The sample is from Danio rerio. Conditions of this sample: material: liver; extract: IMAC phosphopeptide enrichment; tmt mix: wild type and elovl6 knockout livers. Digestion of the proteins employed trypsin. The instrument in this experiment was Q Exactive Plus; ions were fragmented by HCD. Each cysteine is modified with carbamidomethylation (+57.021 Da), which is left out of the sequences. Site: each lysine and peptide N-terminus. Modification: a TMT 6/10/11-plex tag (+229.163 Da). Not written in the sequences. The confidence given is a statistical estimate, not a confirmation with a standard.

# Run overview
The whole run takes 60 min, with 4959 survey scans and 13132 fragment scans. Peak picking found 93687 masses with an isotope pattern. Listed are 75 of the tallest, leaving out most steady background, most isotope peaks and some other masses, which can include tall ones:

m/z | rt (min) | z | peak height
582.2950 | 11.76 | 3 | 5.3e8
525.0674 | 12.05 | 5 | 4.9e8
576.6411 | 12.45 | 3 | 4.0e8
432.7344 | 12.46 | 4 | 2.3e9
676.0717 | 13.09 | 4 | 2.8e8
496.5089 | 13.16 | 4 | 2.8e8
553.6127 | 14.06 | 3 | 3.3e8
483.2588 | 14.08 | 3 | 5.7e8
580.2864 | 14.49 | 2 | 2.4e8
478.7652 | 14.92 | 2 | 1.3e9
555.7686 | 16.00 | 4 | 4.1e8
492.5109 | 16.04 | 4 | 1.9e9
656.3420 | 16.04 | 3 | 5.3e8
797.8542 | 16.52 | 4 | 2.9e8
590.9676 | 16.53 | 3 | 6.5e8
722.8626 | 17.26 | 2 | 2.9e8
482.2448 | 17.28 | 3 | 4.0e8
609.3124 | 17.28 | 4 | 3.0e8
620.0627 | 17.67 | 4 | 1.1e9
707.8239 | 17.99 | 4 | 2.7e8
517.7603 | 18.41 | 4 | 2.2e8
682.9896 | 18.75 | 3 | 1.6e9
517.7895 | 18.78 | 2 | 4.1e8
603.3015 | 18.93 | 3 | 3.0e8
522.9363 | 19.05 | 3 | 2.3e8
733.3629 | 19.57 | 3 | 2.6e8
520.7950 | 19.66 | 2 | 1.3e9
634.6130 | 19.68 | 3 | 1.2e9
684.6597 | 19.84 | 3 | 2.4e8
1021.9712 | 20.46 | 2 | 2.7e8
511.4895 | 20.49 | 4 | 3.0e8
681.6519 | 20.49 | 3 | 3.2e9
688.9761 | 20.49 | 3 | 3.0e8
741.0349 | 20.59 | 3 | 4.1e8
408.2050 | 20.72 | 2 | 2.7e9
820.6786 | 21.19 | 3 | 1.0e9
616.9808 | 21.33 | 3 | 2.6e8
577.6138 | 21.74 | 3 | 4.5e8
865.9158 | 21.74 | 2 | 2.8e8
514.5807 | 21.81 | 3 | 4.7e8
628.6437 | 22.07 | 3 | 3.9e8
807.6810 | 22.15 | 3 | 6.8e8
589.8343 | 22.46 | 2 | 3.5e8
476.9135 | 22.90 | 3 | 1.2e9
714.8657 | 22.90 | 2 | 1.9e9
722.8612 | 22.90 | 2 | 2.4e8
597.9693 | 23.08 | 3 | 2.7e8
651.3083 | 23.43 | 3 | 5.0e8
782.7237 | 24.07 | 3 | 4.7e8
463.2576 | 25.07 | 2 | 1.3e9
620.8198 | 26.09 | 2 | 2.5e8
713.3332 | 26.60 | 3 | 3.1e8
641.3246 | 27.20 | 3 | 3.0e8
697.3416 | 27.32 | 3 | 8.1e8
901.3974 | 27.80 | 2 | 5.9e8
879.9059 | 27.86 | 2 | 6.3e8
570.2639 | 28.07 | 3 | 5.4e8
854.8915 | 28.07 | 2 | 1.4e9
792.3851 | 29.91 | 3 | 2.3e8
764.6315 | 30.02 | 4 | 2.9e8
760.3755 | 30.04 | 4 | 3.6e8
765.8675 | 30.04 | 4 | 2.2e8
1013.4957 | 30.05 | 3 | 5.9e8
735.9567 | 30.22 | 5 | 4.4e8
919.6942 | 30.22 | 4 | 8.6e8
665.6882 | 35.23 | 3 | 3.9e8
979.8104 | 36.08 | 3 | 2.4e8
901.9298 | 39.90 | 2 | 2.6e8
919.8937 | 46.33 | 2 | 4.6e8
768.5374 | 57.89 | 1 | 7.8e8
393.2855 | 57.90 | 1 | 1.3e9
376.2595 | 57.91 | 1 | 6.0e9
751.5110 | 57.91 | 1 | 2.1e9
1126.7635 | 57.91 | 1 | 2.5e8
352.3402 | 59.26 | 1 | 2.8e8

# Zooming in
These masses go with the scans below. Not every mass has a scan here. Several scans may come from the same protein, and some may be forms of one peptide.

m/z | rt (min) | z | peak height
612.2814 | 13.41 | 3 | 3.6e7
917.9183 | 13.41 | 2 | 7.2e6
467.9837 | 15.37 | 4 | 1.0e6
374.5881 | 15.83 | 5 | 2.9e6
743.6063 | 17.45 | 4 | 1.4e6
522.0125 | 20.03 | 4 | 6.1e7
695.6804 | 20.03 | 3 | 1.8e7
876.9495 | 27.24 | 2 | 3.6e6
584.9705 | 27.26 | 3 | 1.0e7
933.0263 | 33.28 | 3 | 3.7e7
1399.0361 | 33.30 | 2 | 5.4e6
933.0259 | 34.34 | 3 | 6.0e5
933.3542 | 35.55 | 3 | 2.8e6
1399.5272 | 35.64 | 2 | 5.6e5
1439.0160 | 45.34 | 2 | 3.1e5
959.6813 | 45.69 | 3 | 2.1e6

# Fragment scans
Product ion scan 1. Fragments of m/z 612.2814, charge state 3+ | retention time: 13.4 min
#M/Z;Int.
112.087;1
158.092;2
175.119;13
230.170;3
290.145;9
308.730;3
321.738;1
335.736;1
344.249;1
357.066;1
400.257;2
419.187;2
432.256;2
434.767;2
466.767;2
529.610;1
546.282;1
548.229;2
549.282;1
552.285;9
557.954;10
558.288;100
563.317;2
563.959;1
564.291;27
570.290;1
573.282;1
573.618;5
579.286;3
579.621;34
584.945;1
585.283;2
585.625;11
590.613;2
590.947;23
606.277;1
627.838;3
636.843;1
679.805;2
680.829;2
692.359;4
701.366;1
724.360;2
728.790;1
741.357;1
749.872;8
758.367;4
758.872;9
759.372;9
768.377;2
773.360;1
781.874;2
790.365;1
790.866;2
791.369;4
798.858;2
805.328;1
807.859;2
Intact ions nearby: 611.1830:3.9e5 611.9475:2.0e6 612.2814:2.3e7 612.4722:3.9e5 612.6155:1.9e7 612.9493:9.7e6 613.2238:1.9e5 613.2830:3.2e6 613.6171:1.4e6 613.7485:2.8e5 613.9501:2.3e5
Fragment ions: {"y1": 175.119, "y2": 290.145, "y3": 419.187, "y4": 548.229, "y6": 805.328, "b3^2": 432.256, "y1-NH3": 158.092, "y9-H3PO4^2": 680.829, "b4-H3PO4^2": 466.767, "b8-H3PO4^2": 724.360, "b9-H3PO4^2": 781.874, "parent-H3PO4^3": 579.621, "parent-CH4SO^3": 590.947, "parent-H2O^3": 606.277, "imm(R-NH3)": 112.087, "whole tag": 230.170}
Interpretation: M[Oxidation]KES[Phospho]QEEEDR
Match probability: 0.99

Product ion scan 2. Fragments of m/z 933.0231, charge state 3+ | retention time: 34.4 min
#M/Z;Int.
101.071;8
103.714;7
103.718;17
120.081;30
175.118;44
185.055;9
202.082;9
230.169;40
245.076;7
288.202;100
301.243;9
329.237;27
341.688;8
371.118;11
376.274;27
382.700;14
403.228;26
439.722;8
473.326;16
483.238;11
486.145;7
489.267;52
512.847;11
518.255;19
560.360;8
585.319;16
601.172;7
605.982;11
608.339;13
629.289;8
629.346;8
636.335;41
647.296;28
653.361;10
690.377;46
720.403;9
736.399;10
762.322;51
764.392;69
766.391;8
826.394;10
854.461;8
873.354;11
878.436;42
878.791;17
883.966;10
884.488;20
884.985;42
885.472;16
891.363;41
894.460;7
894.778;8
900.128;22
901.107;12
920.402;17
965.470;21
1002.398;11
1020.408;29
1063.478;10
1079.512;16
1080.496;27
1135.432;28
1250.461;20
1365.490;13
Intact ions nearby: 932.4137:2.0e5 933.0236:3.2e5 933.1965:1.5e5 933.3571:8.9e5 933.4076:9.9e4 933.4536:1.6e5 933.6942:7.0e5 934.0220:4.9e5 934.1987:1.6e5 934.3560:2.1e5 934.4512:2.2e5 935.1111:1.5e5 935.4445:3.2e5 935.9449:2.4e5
Fragment ions: {"y1": 175.118, "y2": 288.202, "y3": 403.228, "y4": 518.255, "y5": 647.296, "y6": 762.322, "y7": 891.363, "y8": 1020.408, "y9": 1135.432, "y10": 1250.461, "y11": 1365.490, "b1": 329.237, "b2": 489.267, "b3": 636.335, "b4": 764.392, "b5": 878.436, "b6": 965.470, "b7": 1079.512, "y5-H2O": 629.289, "y7-H2O": 873.354, "y8-H2O": 1002.398, "a1": 301.243, "a3": 608.339, "a4": 736.399, "int(NS)": 202.082, "int(DE)": 245.076, "imm(Q)": 101.071, "imm(F)": 120.081, "whole tag": 230.169}
Interpretation: VCFQNSNAS[Phospho]DDDDEEDEDDLR
Match probability: 0.99

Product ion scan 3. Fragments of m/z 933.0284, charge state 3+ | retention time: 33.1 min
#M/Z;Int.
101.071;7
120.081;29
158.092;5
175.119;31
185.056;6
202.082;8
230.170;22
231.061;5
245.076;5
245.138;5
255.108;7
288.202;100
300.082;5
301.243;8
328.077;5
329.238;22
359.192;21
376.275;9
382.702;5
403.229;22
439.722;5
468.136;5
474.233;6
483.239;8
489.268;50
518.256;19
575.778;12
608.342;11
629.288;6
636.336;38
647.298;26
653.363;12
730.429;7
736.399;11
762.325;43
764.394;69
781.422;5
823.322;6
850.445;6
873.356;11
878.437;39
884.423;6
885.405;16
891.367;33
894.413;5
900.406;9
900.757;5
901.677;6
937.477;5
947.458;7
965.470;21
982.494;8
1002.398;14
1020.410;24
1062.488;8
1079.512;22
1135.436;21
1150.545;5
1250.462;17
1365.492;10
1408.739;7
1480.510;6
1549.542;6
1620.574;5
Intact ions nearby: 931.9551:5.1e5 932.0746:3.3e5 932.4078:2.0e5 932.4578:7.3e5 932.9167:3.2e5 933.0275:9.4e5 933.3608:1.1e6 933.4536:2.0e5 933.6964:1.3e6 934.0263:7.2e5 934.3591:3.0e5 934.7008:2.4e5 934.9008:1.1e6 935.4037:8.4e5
The same precursor as scan 2. Shared peaks include scan 2's y4, y5, y6, y7, y8, y9, y10 and y11.
Fragment ions: {"y1": 175.119, "y2": 288.202, "y3": 403.229, "y4": 518.256, "y5": 647.298, "y6": 762.325, "y7": 891.367, "y8": 1020.410, "y9": 1135.436, "y10": 1250.462, "y11": 1365.492, "y12": 1480.510, "b1": 329.238, "b2": 489.268, "b3": 636.336, "b4": 764.394, "b5": 878.437, "b6": 965.470, "b7": 1079.512, "b8": 1150.545, "y1-NH3": 158.092, "y5-H2O": 629.288, "y7-H2O": 873.356, "y8-H2O": 1002.398, "y13-H3PO4": 1549.542, "y14-H3PO4": 1620.574, "b6-H2O": 947.458, "b7-NH3": 1062.488, "a1": 301.243, "a3": 608.342, "a4": 736.399, "a5": 850.445, "a6": 937.477, "int(NS)": 202.082, "int(DD)": 231.061, "int(DE)": 245.076, "imm(Q)": 101.071, "imm(F)": 120.081, "whole tag": 230.170}
Interpretation: VCFQNSNAS[Phospho]DDDDEEDEDDLR
Match probability: 0.99

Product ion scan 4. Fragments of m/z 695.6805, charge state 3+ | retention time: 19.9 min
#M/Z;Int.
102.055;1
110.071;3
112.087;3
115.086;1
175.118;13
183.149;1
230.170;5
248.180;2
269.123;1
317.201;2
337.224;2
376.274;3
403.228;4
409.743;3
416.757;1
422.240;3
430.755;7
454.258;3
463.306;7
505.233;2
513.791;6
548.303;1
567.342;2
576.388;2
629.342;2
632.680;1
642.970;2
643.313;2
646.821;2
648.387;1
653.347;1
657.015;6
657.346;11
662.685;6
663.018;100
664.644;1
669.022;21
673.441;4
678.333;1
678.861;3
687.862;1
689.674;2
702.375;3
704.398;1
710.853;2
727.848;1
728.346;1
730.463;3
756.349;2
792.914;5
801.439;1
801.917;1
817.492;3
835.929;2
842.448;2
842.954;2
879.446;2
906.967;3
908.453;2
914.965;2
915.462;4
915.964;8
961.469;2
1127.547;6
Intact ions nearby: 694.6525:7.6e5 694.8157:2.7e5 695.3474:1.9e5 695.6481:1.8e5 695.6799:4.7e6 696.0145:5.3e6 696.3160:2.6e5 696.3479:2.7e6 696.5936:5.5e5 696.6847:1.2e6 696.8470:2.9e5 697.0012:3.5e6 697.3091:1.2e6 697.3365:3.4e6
Fragment ions: {"y1": 175.118, "y3": 403.228, "y6": 702.375, "y7": 801.439, "y8": 961.469, "b1": 317.201, "b2": 454.258, "b3": 567.342, "b4": 704.398, "b5^2": 430.755, "b10^2": 727.848, "y10-H3PO4": 1127.547, "y12-H3PO4^2": 710.853, "y14-H3PO4^2": 835.929, "b5-NH3^2": 422.240, "b7-H3PO4^2": 513.791, "b10-H3PO4^2": 678.861, "b12-H3PO4^2": 792.914, "b13-H3PO4^2": 842.448, "b14-H3PO4^2": 906.967, "parent-H3PO4^3": 663.018, "parent-H2O^3": 689.674, "imm(E)": 102.055, "imm(H)": 110.071, "imm(R-NH3)": 112.087, "whole tag": 230.170, "b10^2 iso1": 728.346, "b13-H3PO4^2 iso1": 842.954}
Interpretation: SHIHRPS[Phospho]CVAVEVER
Match probability: 0.99

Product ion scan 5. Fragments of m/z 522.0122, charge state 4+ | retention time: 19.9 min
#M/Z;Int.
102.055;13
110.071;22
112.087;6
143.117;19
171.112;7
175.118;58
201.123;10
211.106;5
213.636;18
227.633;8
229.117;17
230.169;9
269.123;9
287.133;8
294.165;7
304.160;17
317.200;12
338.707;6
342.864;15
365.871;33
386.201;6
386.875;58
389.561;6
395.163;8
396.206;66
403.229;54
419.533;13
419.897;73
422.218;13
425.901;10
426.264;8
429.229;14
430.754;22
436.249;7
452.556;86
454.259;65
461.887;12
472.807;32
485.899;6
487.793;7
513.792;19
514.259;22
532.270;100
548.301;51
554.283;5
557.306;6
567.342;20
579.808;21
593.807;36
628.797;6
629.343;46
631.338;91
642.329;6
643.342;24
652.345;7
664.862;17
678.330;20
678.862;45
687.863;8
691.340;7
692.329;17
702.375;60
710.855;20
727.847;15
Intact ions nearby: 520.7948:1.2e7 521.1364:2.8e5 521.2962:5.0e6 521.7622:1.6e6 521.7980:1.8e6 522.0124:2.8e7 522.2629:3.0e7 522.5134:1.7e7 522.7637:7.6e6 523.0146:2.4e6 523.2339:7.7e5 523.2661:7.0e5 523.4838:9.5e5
The same neutral mass as scan 4, at another charge and at about the same time. Recurring here: scan 4's b1, b2, b3, b5^2, b10^2, y1, y3 and y6.
Fragment ions: {"y1": 175.118, "y2": 304.160, "y3": 403.229, "y4": 532.270, "y5": 631.338, "y6": 702.375, "b1": 317.200, "b2": 454.259, "b2^2": 227.633, "b3": 567.342, "b5^2": 430.754, "b9^2": 692.329, "b9^3": 461.887, "b10^2": 727.847, "y2-NH3": 287.133, "y3-NH3": 386.201, "y4-H2O": 514.259, "y11-H3PO4^2": 642.329, "y12-H3PO4^2": 710.855, "b2-H2O": 436.249, "b7-H3PO4^2": 513.792, "b8-H3PO4^2": 593.807, "b9-H3PO4^2": 643.342, "b10-H3PO4^2": 678.862, "a2": 426.264, "int(VA-CO)": 143.117, "int(VA)": 171.112, "int(VE-CO)": 201.123, "int(VE-H2O)": 211.106, "int(VE)": 229.117, "int(HR)": 294.165, "imm(E)": 102.055, "imm(H)": 110.071, "imm(R-NH3)": 112.087, "whole tag": 230.169}
Interpretation: SHIHRPS[Phospho]CVAVEVER
Match probability: 0.99

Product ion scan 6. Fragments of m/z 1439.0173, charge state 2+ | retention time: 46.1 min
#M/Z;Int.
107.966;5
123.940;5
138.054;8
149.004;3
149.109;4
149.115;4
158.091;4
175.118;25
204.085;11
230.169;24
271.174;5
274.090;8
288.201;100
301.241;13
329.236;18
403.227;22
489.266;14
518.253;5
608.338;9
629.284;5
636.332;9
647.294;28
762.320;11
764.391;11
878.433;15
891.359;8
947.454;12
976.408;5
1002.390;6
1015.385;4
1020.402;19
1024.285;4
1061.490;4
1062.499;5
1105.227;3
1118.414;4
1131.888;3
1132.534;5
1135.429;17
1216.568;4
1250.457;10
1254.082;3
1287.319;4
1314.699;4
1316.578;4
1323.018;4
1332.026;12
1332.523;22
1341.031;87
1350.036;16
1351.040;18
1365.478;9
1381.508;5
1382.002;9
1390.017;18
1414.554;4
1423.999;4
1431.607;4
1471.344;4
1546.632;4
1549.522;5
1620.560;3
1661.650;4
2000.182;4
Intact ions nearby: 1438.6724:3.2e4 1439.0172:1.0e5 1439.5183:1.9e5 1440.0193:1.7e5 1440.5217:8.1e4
Relative to scan 3, this peptide measures about 79.96 Da heavier. Recurring here: that scan's y4, y5, y6, y7, y8, y9, y10 and y11.
Fragment ions: {"y1": 175.118, "y2": 288.201, "y3": 403.227, "y4": 518.253, "y5": 647.294, "y6": 762.320, "y7": 891.359, "y8": 1020.402, "y9": 1135.429, "y10": 1250.457, "y11": 1365.478, "b1": 329.236, "b2": 489.266, "b3": 636.332, "b4": 764.391, "b5": 878.433, "y1-NH3": 158.091, "y2-NH3": 271.174, "y5-H2O": 629.284, "y8-H2O": 1002.390, "y13-H3PO4": 1549.522, "y14-H3PO4": 1620.560, "b6-H3PO4": 947.454, "b7-H3PO4": 1061.490, "b8-H3PO4": 1132.534, "b10-H3PO4": 1414.554, "a1": 301.241, "a3": 608.338, "parent-H3PO4^2": 1390.017, "whole tag": 230.169, "b7-H3PO4 iso1": 1062.499}
Interpretation: VCFQNS[Phospho]NAS[Phospho]DDDDEEDEDDLR
Match probability: 0.99

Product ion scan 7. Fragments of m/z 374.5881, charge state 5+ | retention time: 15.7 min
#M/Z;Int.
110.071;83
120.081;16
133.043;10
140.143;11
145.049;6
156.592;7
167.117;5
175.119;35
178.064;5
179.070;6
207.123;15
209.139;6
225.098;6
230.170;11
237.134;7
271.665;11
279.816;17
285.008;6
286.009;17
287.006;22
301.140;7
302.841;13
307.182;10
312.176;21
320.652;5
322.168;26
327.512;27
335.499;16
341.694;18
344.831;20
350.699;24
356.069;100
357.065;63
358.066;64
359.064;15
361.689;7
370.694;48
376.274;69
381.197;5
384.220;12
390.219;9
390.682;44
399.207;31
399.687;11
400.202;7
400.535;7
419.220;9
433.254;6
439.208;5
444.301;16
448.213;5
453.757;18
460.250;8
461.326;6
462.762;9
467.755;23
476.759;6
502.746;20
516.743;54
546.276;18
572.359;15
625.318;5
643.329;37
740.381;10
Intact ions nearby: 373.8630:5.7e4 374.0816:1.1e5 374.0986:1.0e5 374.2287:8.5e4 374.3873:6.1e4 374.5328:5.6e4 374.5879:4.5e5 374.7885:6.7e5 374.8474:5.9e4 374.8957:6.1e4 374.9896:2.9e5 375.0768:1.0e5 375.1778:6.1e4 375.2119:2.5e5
Fragment ions: {"y1": 175.119, "y2": 312.176, "y2^2": 156.592, "y3": 399.207, "y4": 546.276, "y5": 643.329, "y5^2": 322.168, "y6": 740.381, "y6^2": 370.694, "y7^2": 419.220, "y7^3": 279.816, "b3^2": 320.652, "b5^2": 399.687, "b6^2": 448.213, "b7^2": 516.743, "b7^3": 344.831, "y3-H2O": 381.197, "y5-H2O": 625.318, "y6-H2O^2": 361.689, "b3-H3PO4^2": 271.665, "b4-H3PO4^2": 307.182, "b5-H3PO4^2": 350.699, "b5-H2O^2": 390.682, "b6-H2O^2": 439.208, "b7-H3PO4^2": 467.755, "int(SH)": 225.098, "imm(H)": 110.071, "imm(F)": 120.081, "whole tag": 230.170}
Interpretation: RSS[Phospho]ASPHPPPFSHR
Match probability: 0.50
Next best: RS[Phospho]SASPHPPPFSHR, 0.40; RSSAS[Phospho]PHPPPFSHR, 0.05

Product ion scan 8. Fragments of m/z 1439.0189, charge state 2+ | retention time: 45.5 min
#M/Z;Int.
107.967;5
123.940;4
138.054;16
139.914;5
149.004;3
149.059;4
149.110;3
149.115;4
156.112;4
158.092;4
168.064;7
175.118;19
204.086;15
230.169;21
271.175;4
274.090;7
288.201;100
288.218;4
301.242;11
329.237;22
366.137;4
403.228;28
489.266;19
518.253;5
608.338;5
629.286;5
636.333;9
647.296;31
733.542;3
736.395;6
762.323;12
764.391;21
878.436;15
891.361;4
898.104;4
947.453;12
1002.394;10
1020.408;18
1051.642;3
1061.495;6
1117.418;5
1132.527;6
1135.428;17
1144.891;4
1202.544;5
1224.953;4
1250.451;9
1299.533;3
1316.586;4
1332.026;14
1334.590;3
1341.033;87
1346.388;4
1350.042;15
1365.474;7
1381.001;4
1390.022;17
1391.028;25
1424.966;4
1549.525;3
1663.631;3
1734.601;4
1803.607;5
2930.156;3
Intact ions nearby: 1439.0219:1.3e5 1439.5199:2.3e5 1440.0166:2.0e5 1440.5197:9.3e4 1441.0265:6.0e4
Same precursor as scan 6. The peaks in common include that scan's y4, y5, y6, y7, y8, y9, y10 and y11.
Fragment ions: {"y1": 175.118, "y2": 288.201, "y3": 403.228, "y4": 518.253, "y5": 647.296, "y6": 762.323, "y7": 891.361, "y8": 1020.408, "y9": 1135.428, "y10": 1250.451, "y11": 1365.474, "b1": 329.237, "b2": 489.266, "b3": 636.333, "b4": 764.391, "b5": 878.436, "y1-NH3": 158.092, "y2-NH3": 271.175, "y5-H2O": 629.286, "y8-H2O": 1002.394, "y9-H2O": 1117.418, "y13-H3PO4": 1549.525, "y15-H3PO4": 1734.601, "b6-H3PO4": 947.453, "b7-H3PO4": 1061.495, "b8-H3PO4": 1132.527, "b9-H3PO4": 1299.533, "a1": 301.242, "a3": 608.338, "a4": 736.395, "parent-H3PO4^2": 1390.022, "whole tag": 230.169}
Interpretation: VCFQNS[Phospho]NAS[Phospho]DDDDEEDEDDLR
Match probability: 0.99

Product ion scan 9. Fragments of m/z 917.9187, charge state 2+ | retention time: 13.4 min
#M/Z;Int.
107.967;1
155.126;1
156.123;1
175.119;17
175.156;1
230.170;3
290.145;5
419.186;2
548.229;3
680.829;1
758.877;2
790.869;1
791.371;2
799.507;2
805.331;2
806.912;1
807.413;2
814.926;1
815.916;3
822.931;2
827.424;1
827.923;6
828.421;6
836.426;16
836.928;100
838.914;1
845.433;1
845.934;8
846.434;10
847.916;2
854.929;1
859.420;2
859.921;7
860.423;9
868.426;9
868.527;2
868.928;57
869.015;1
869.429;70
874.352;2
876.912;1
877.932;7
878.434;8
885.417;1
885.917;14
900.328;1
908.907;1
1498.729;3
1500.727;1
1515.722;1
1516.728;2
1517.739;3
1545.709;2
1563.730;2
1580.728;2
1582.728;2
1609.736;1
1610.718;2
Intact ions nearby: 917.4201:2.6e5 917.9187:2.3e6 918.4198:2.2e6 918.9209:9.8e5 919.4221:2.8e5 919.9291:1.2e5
The same neutral mass as scan 1, at another charge and at about the same time. The peaks in common include that scan's y1, y2, y3, y4 and y6.
Fragment ions: {"y1": 175.119, "y2": 290.145, "y3": 419.186, "y4": 548.229, "y6": 805.331, "y7-H3PO4": 874.352, "y9-H3PO4^2": 680.829, "b3-CH4SO": 799.507, "parent-H3PO4^2": 868.928, "parent-CH4SO^2": 885.917, "parent-H2O^2": 908.907, "whole tag": 230.170, "parent-H3PO4^2 iso1": 869.429}
Interpretation: M[Oxidation]KES[Phospho]QEEEDR
Match probability: 0.99

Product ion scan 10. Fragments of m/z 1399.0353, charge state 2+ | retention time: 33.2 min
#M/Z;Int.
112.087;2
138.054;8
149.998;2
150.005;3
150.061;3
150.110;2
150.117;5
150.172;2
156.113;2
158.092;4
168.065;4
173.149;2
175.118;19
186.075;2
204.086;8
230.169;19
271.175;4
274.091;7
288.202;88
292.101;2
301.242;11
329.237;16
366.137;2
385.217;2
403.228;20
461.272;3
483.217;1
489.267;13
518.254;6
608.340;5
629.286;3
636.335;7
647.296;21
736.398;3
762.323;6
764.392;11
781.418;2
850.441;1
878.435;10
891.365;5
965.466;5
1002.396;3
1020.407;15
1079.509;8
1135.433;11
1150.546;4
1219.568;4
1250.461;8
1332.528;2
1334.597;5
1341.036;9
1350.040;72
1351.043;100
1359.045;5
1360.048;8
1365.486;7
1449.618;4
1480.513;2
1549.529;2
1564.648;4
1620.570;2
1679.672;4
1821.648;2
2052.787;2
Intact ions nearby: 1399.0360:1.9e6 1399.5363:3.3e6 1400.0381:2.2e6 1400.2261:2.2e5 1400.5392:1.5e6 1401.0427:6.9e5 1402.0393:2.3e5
Same neutral mass as scan 3, at another charge and at about the same time. Recurring here: scan 3's y5, y6, y7, y8, y9, y10, y11 and y12.
Fragment ions: {"y1": 175.118, "y2": 288.202, "y3": 403.228, "y4": 518.254, "y5": 647.296, "y6": 762.323, "y7": 891.365, "y8": 1020.407, "y9": 1135.433, "y10": 1250.461, "y11": 1365.486, "y12": 1480.513, "b1": 329.237, "b2": 489.267, "b3": 636.335, "b4": 764.392, "b5": 878.435, "b6": 965.466, "b7": 1079.509, "b8": 1150.546, "y1-NH3": 158.092, "y2-NH3": 271.175, "y3-H2O": 385.217, "y5-H2O": 629.286, "y8-H2O": 1002.396, "y13-H3PO4": 1549.529, "y14-H3PO4": 1620.570, "y16-H3PO4": 1821.648, "b9-H3PO4": 1219.568, "b10-H3PO4": 1334.597, "b11-H3PO4": 1449.618, "b12-H3PO4": 1564.648, "b13-H3PO4": 1679.672, "b16-H3PO4": 2052.787, "a1": 301.242, "a2": 461.272, "a3": 608.340, "a4": 736.398, "a5": 850.441, "parent-H3PO4^2": 1350.040, "imm(R-NH3)": 112.087, "whole tag": 230.169}
Interpretation: VCFQNSNAS[Phospho]DDDDEEDEDDLR
Match probability: 0.99

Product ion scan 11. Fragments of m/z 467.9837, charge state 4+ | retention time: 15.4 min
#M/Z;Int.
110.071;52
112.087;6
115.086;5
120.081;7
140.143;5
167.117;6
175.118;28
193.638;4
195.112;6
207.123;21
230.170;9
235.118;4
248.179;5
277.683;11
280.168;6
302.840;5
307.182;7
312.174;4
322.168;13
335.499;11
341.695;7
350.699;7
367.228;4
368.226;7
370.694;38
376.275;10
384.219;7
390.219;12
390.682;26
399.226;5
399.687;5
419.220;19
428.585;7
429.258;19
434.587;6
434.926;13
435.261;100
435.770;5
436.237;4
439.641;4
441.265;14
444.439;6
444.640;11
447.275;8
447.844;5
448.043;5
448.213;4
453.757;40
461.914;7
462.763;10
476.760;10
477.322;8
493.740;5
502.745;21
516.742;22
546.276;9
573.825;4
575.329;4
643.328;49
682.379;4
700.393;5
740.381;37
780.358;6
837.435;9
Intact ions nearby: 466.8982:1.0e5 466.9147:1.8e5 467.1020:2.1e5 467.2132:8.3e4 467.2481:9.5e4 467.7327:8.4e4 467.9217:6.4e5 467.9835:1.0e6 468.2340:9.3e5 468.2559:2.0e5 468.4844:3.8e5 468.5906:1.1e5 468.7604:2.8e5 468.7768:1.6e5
Fragment ions: {"y1": 175.118, "y2": 312.174, "y4": 546.276, "y5": 643.328, "y5^2": 322.168, "y6": 740.381, "y6^2": 370.694, "y7": 837.435, "y7^2": 419.220, "b1^2": 193.638, "b5^2": 399.687, "b6^2": 448.213, "b7^2": 516.742, "b4-H3PO4^2": 307.182, "b5-H3PO4": 700.393, "b5-H2O": 780.358, "b5-H3PO4^2": 350.699, "b5-H2O^2": 390.682, "b6-H3PO4^2": 399.226, "int(PP-CO)": 167.117, "int(PP)": 195.112, "int(PH-CO)": 207.123, "int(PH)": 235.118, "imm(H)": 110.071, "imm(R-NH3)": 112.087, "imm(F)": 120.081, "whole tag": 230.170}
Interpretation: RS[Phospho]SASPHPPPFSHR
Match probability: 0.50
Next best: RSS[Phospho]ASPHPPPFSHR, 0.35; RSSAS[Phospho]PHPPPFSHR, 0.10

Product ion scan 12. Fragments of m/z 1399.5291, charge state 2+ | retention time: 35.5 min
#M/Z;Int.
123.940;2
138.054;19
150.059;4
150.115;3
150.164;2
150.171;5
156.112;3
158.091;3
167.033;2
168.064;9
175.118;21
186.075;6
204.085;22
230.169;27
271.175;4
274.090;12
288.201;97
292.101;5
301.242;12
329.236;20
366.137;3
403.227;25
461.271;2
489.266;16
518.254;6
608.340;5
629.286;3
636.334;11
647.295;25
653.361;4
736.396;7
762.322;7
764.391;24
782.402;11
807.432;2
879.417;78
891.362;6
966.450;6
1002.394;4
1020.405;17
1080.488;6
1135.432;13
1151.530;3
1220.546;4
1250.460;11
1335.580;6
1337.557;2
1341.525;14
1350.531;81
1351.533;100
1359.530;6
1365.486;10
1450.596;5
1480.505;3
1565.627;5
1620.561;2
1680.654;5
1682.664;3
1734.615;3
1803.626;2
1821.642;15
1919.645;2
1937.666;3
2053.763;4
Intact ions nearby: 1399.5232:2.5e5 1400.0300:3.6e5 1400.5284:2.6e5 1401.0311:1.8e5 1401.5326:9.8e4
Relative to scan 3, this peptide measures about 0.98 Da heavier. The peaks in common include that scan's y5, y6, y7, y8, y9, y10, y11 and y12. Shifted by that mass: that scan's b5 to 879.417, b6 to 966.450, b7 to 1080.488, b8 to 1151.530.
Fragment ions: {"y1": 175.118, "y2": 288.201, "y3": 403.227, "y4": 518.254, "y5": 647.295, "y6": 762.322, "y7": 891.362, "y8": 1020.405, "y9": 1135.432, "y10": 1250.460, "y11": 1365.486, "y12": 1480.505, "b1": 329.236, "b2": 489.266, "b3": 636.334, "b4": 764.391, "b5": 879.417, "b6": 966.450, "b7": 1080.488, "b8": 1151.530, "y1-NH3": 158.091, "y2-NH3": 271.175, "y5-H2O": 629.286, "y8-H2O": 1002.394, "y14-H3PO4": 1620.561, "y15-H3PO4": 1734.615, "y16-H3PO4": 1821.642, "b9-H3PO4": 1220.546, "b10-H3PO4": 1335.580, "b11-H3PO4": 1450.596, "b12-H3PO4": 1565.627, "b13-H3PO4": 1680.654, "b16-H3PO4": 2053.763, "a1": 301.242, "a2": 461.271, "a3": 608.340, "a4": 736.396, "parent-H3PO4^2": 1350.531, "whole tag": 230.169}
Interpretation: VCFQN[Deamidated]SNAS[Phospho]DDDDEEDEDDLR
Match probability: 0.90

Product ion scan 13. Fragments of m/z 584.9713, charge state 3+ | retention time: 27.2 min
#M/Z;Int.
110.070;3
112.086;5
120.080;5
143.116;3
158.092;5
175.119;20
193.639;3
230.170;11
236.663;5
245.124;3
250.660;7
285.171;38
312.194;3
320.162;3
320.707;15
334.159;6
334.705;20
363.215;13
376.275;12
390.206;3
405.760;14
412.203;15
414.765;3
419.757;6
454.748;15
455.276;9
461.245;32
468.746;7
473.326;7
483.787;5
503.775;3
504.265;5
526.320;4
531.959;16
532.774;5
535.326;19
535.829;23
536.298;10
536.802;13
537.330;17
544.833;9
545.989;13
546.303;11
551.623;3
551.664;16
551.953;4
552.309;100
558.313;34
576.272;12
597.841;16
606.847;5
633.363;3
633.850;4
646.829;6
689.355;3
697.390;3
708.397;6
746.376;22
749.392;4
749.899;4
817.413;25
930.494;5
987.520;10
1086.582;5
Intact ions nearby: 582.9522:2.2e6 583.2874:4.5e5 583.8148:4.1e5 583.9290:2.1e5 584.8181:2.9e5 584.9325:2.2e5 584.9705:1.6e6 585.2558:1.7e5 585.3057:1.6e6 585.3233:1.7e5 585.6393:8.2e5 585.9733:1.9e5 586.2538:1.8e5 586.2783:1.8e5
Fragment ions: {"y1": 175.119, "y3": 390.206, "y4": 461.245, "y5": 576.272, "y6": 689.355, "y7": 746.376, "y8": 817.413, "y9": 930.494, "y10": 987.520, "y11": 1086.582, "b1^2": 193.639, "b2^2": 250.660, "b3^2": 334.159, "b5^2": 412.203, "b6^2": 468.746, "b7^2": 504.265, "b8^2": 532.774, "b10^2": 646.829, "y1-NH3": 158.092, "y2-NH3": 245.124, "b3-H3PO4^2": 285.171, "b4-H3PO4^2": 334.705, "b5-H3PO4^2": 363.215, "b6-H3PO4^2": 419.757, "b7-H3PO4^2": 455.276, "b8-H3PO4^2": 483.787, "b10-H3PO4^2": 597.841, "b11-H3PO4^2": 633.363, "b12-H3PO4^2": 697.390, "parent-H3PO4^3": 552.309, "imm(R-NH3)": 112.086, "whole tag": 230.170}
Interpretation: RNS[Phospho]VGLAGLDAQSR
Match probability: 0.99

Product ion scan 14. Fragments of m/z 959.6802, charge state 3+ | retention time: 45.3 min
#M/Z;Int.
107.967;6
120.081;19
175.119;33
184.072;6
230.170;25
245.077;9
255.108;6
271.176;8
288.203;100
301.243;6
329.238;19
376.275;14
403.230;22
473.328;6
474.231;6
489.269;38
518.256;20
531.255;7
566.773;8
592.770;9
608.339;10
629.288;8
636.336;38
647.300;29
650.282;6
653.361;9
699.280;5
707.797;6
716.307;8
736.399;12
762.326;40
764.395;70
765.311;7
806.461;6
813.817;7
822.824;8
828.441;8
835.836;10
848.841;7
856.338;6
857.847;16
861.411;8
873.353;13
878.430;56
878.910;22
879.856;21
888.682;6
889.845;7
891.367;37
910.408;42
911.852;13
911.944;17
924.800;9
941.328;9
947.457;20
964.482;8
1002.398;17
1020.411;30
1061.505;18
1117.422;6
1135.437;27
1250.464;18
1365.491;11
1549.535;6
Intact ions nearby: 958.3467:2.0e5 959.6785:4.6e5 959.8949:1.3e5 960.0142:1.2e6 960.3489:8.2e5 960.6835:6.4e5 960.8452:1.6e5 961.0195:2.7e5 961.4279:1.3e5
The same neutral mass as scan 6, at another charge. The peaks in common include scan 6's y4, y5, y6, y7, y8, y9, y10 and y11.
Fragment ions: {"y1": 175.119, "y2": 288.203, "y3": 403.230, "y4": 518.256, "y5": 647.300, "y6": 762.326, "y7": 891.367, "y8": 1020.411, "y9": 1135.437, "y10": 1250.464, "y11": 1365.491, "b1": 329.238, "b2": 489.269, "b3": 636.336, "b4": 764.395, "b5": 878.430, "y2-NH3": 271.176, "y5-H2O": 629.288, "y7-H2O": 873.353, "y8-H2O": 1002.398, "y9-H2O": 1117.422, "y13-H3PO4": 1549.535, "b5-NH3": 861.411, "b6-H3PO4": 947.457, "b7-H3PO4": 1061.505, "a1": 301.243, "a3": 608.339, "a4": 736.399, "int(DE)": 245.077, "imm(F)": 120.081, "whole tag": 230.170}
Interpretation: VCFQNS[Phospho]NAS[Phospho]DDDDEEDEDDLR
Match probability: 0.99

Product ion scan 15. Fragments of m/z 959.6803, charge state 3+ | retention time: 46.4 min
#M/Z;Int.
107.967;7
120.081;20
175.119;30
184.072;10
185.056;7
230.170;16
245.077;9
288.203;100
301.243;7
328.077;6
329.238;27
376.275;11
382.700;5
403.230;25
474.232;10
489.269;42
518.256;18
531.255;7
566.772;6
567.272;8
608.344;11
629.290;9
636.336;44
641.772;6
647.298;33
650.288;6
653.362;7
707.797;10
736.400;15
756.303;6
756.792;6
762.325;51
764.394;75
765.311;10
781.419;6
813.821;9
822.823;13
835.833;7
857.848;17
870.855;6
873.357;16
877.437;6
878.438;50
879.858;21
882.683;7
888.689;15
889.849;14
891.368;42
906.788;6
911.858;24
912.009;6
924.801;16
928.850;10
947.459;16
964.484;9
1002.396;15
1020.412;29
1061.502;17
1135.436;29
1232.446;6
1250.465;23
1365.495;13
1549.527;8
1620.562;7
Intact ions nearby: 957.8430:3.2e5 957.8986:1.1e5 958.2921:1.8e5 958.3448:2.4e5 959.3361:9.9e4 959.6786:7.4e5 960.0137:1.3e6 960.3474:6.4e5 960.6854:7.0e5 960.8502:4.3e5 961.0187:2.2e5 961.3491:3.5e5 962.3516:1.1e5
The same precursor as scan 14. Shared peaks include scan 14's y4, y5, y6, y7, y8, y9, y10 and y11.
Fragment ions: {"y1": 175.119, "y2": 288.203, "y3": 403.230, "y4": 518.256, "y5": 647.298, "y6": 762.325, "y7": 891.368, "y8": 1020.412, "y9": 1135.436, "y10": 1250.465, "y11": 1365.495, "b1": 329.238, "b2": 489.269, "b3": 636.336, "b4": 764.394, "b5": 878.438, "y5-H2O": 629.290, "y7-H2O": 873.357, "y8-H2O": 1002.396, "y10-H2O": 1232.446, "y13-H3PO4": 1549.527, "y14-H3PO4": 1620.562, "b6-H3PO4": 947.459, "b7-H3PO4": 1061.502, "a1": 301.243, "a3": 608.344, "a4": 736.400, "int(DE)": 245.077, "imm(F)": 120.081, "whole tag": 230.170}
Interpretation: VCFQNS[Phospho]NAS[Phospho]DDDDEEDEDDLR
Match probability: 0.99

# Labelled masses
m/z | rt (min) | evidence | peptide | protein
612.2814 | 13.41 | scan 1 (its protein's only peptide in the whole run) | M[Oxidation]KES[Phospho]QEEEDR | calr (rests on one peptide)
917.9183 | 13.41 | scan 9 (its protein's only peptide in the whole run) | M[Oxidation]KES[Phospho]QEEEDR | calr (rests on one peptide)
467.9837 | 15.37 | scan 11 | RS[Phospho]SASPHPPPFSHR (site uncertain) | cpeb4
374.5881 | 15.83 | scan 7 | RSS[Phospho]ASPHPPPFSHR (site uncertain) | cpeb4
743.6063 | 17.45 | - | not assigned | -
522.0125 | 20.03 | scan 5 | SHIHRPS[Phospho]CVAVEVER | eef2k
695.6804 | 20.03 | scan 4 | SHIHRPS[Phospho]CVAVEVER | eef2k
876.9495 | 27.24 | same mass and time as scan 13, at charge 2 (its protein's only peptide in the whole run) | RNS[Phospho]VGLAGLDAQSR | prkcha (rests on one peptide)
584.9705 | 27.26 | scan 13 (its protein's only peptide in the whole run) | RNS[Phospho]VGLAGLDAQSR | prkcha (rests on one peptide)
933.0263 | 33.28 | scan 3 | VCFQNSNAS[Phospho]DDDDEEDEDDLR | eef2k
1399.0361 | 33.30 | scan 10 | VCFQNSNAS[Phospho]DDDDEEDEDDLR | eef2k
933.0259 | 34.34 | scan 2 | VCFQNSNAS[Phospho]DDDDEEDEDDLR | eef2k
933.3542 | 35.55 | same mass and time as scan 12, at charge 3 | VCFQN[Deamidated]SNAS[Phospho]DDDDEEDEDDLR | eef2k
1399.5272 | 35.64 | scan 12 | VCFQN[Deamidated]SNAS[Phospho]DDDDEEDEDDLR | eef2k
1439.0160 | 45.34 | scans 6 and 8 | VCFQNS[Phospho]NAS[Phospho]DDDDEEDEDDLR | eef2k
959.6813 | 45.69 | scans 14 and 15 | VCFQNS[Phospho]NAS[Phospho]DDDDEEDEDDLR | eef2k

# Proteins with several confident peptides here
- Scans 2, 3, 4, 5, 6, 8, 10, 12, 14 and 15: 2 peptides of Eukaryotic elongation factor 2 kinase (eef2k, E7F318). These scans cover residues 29-49 and 513-527 of its 744 residues.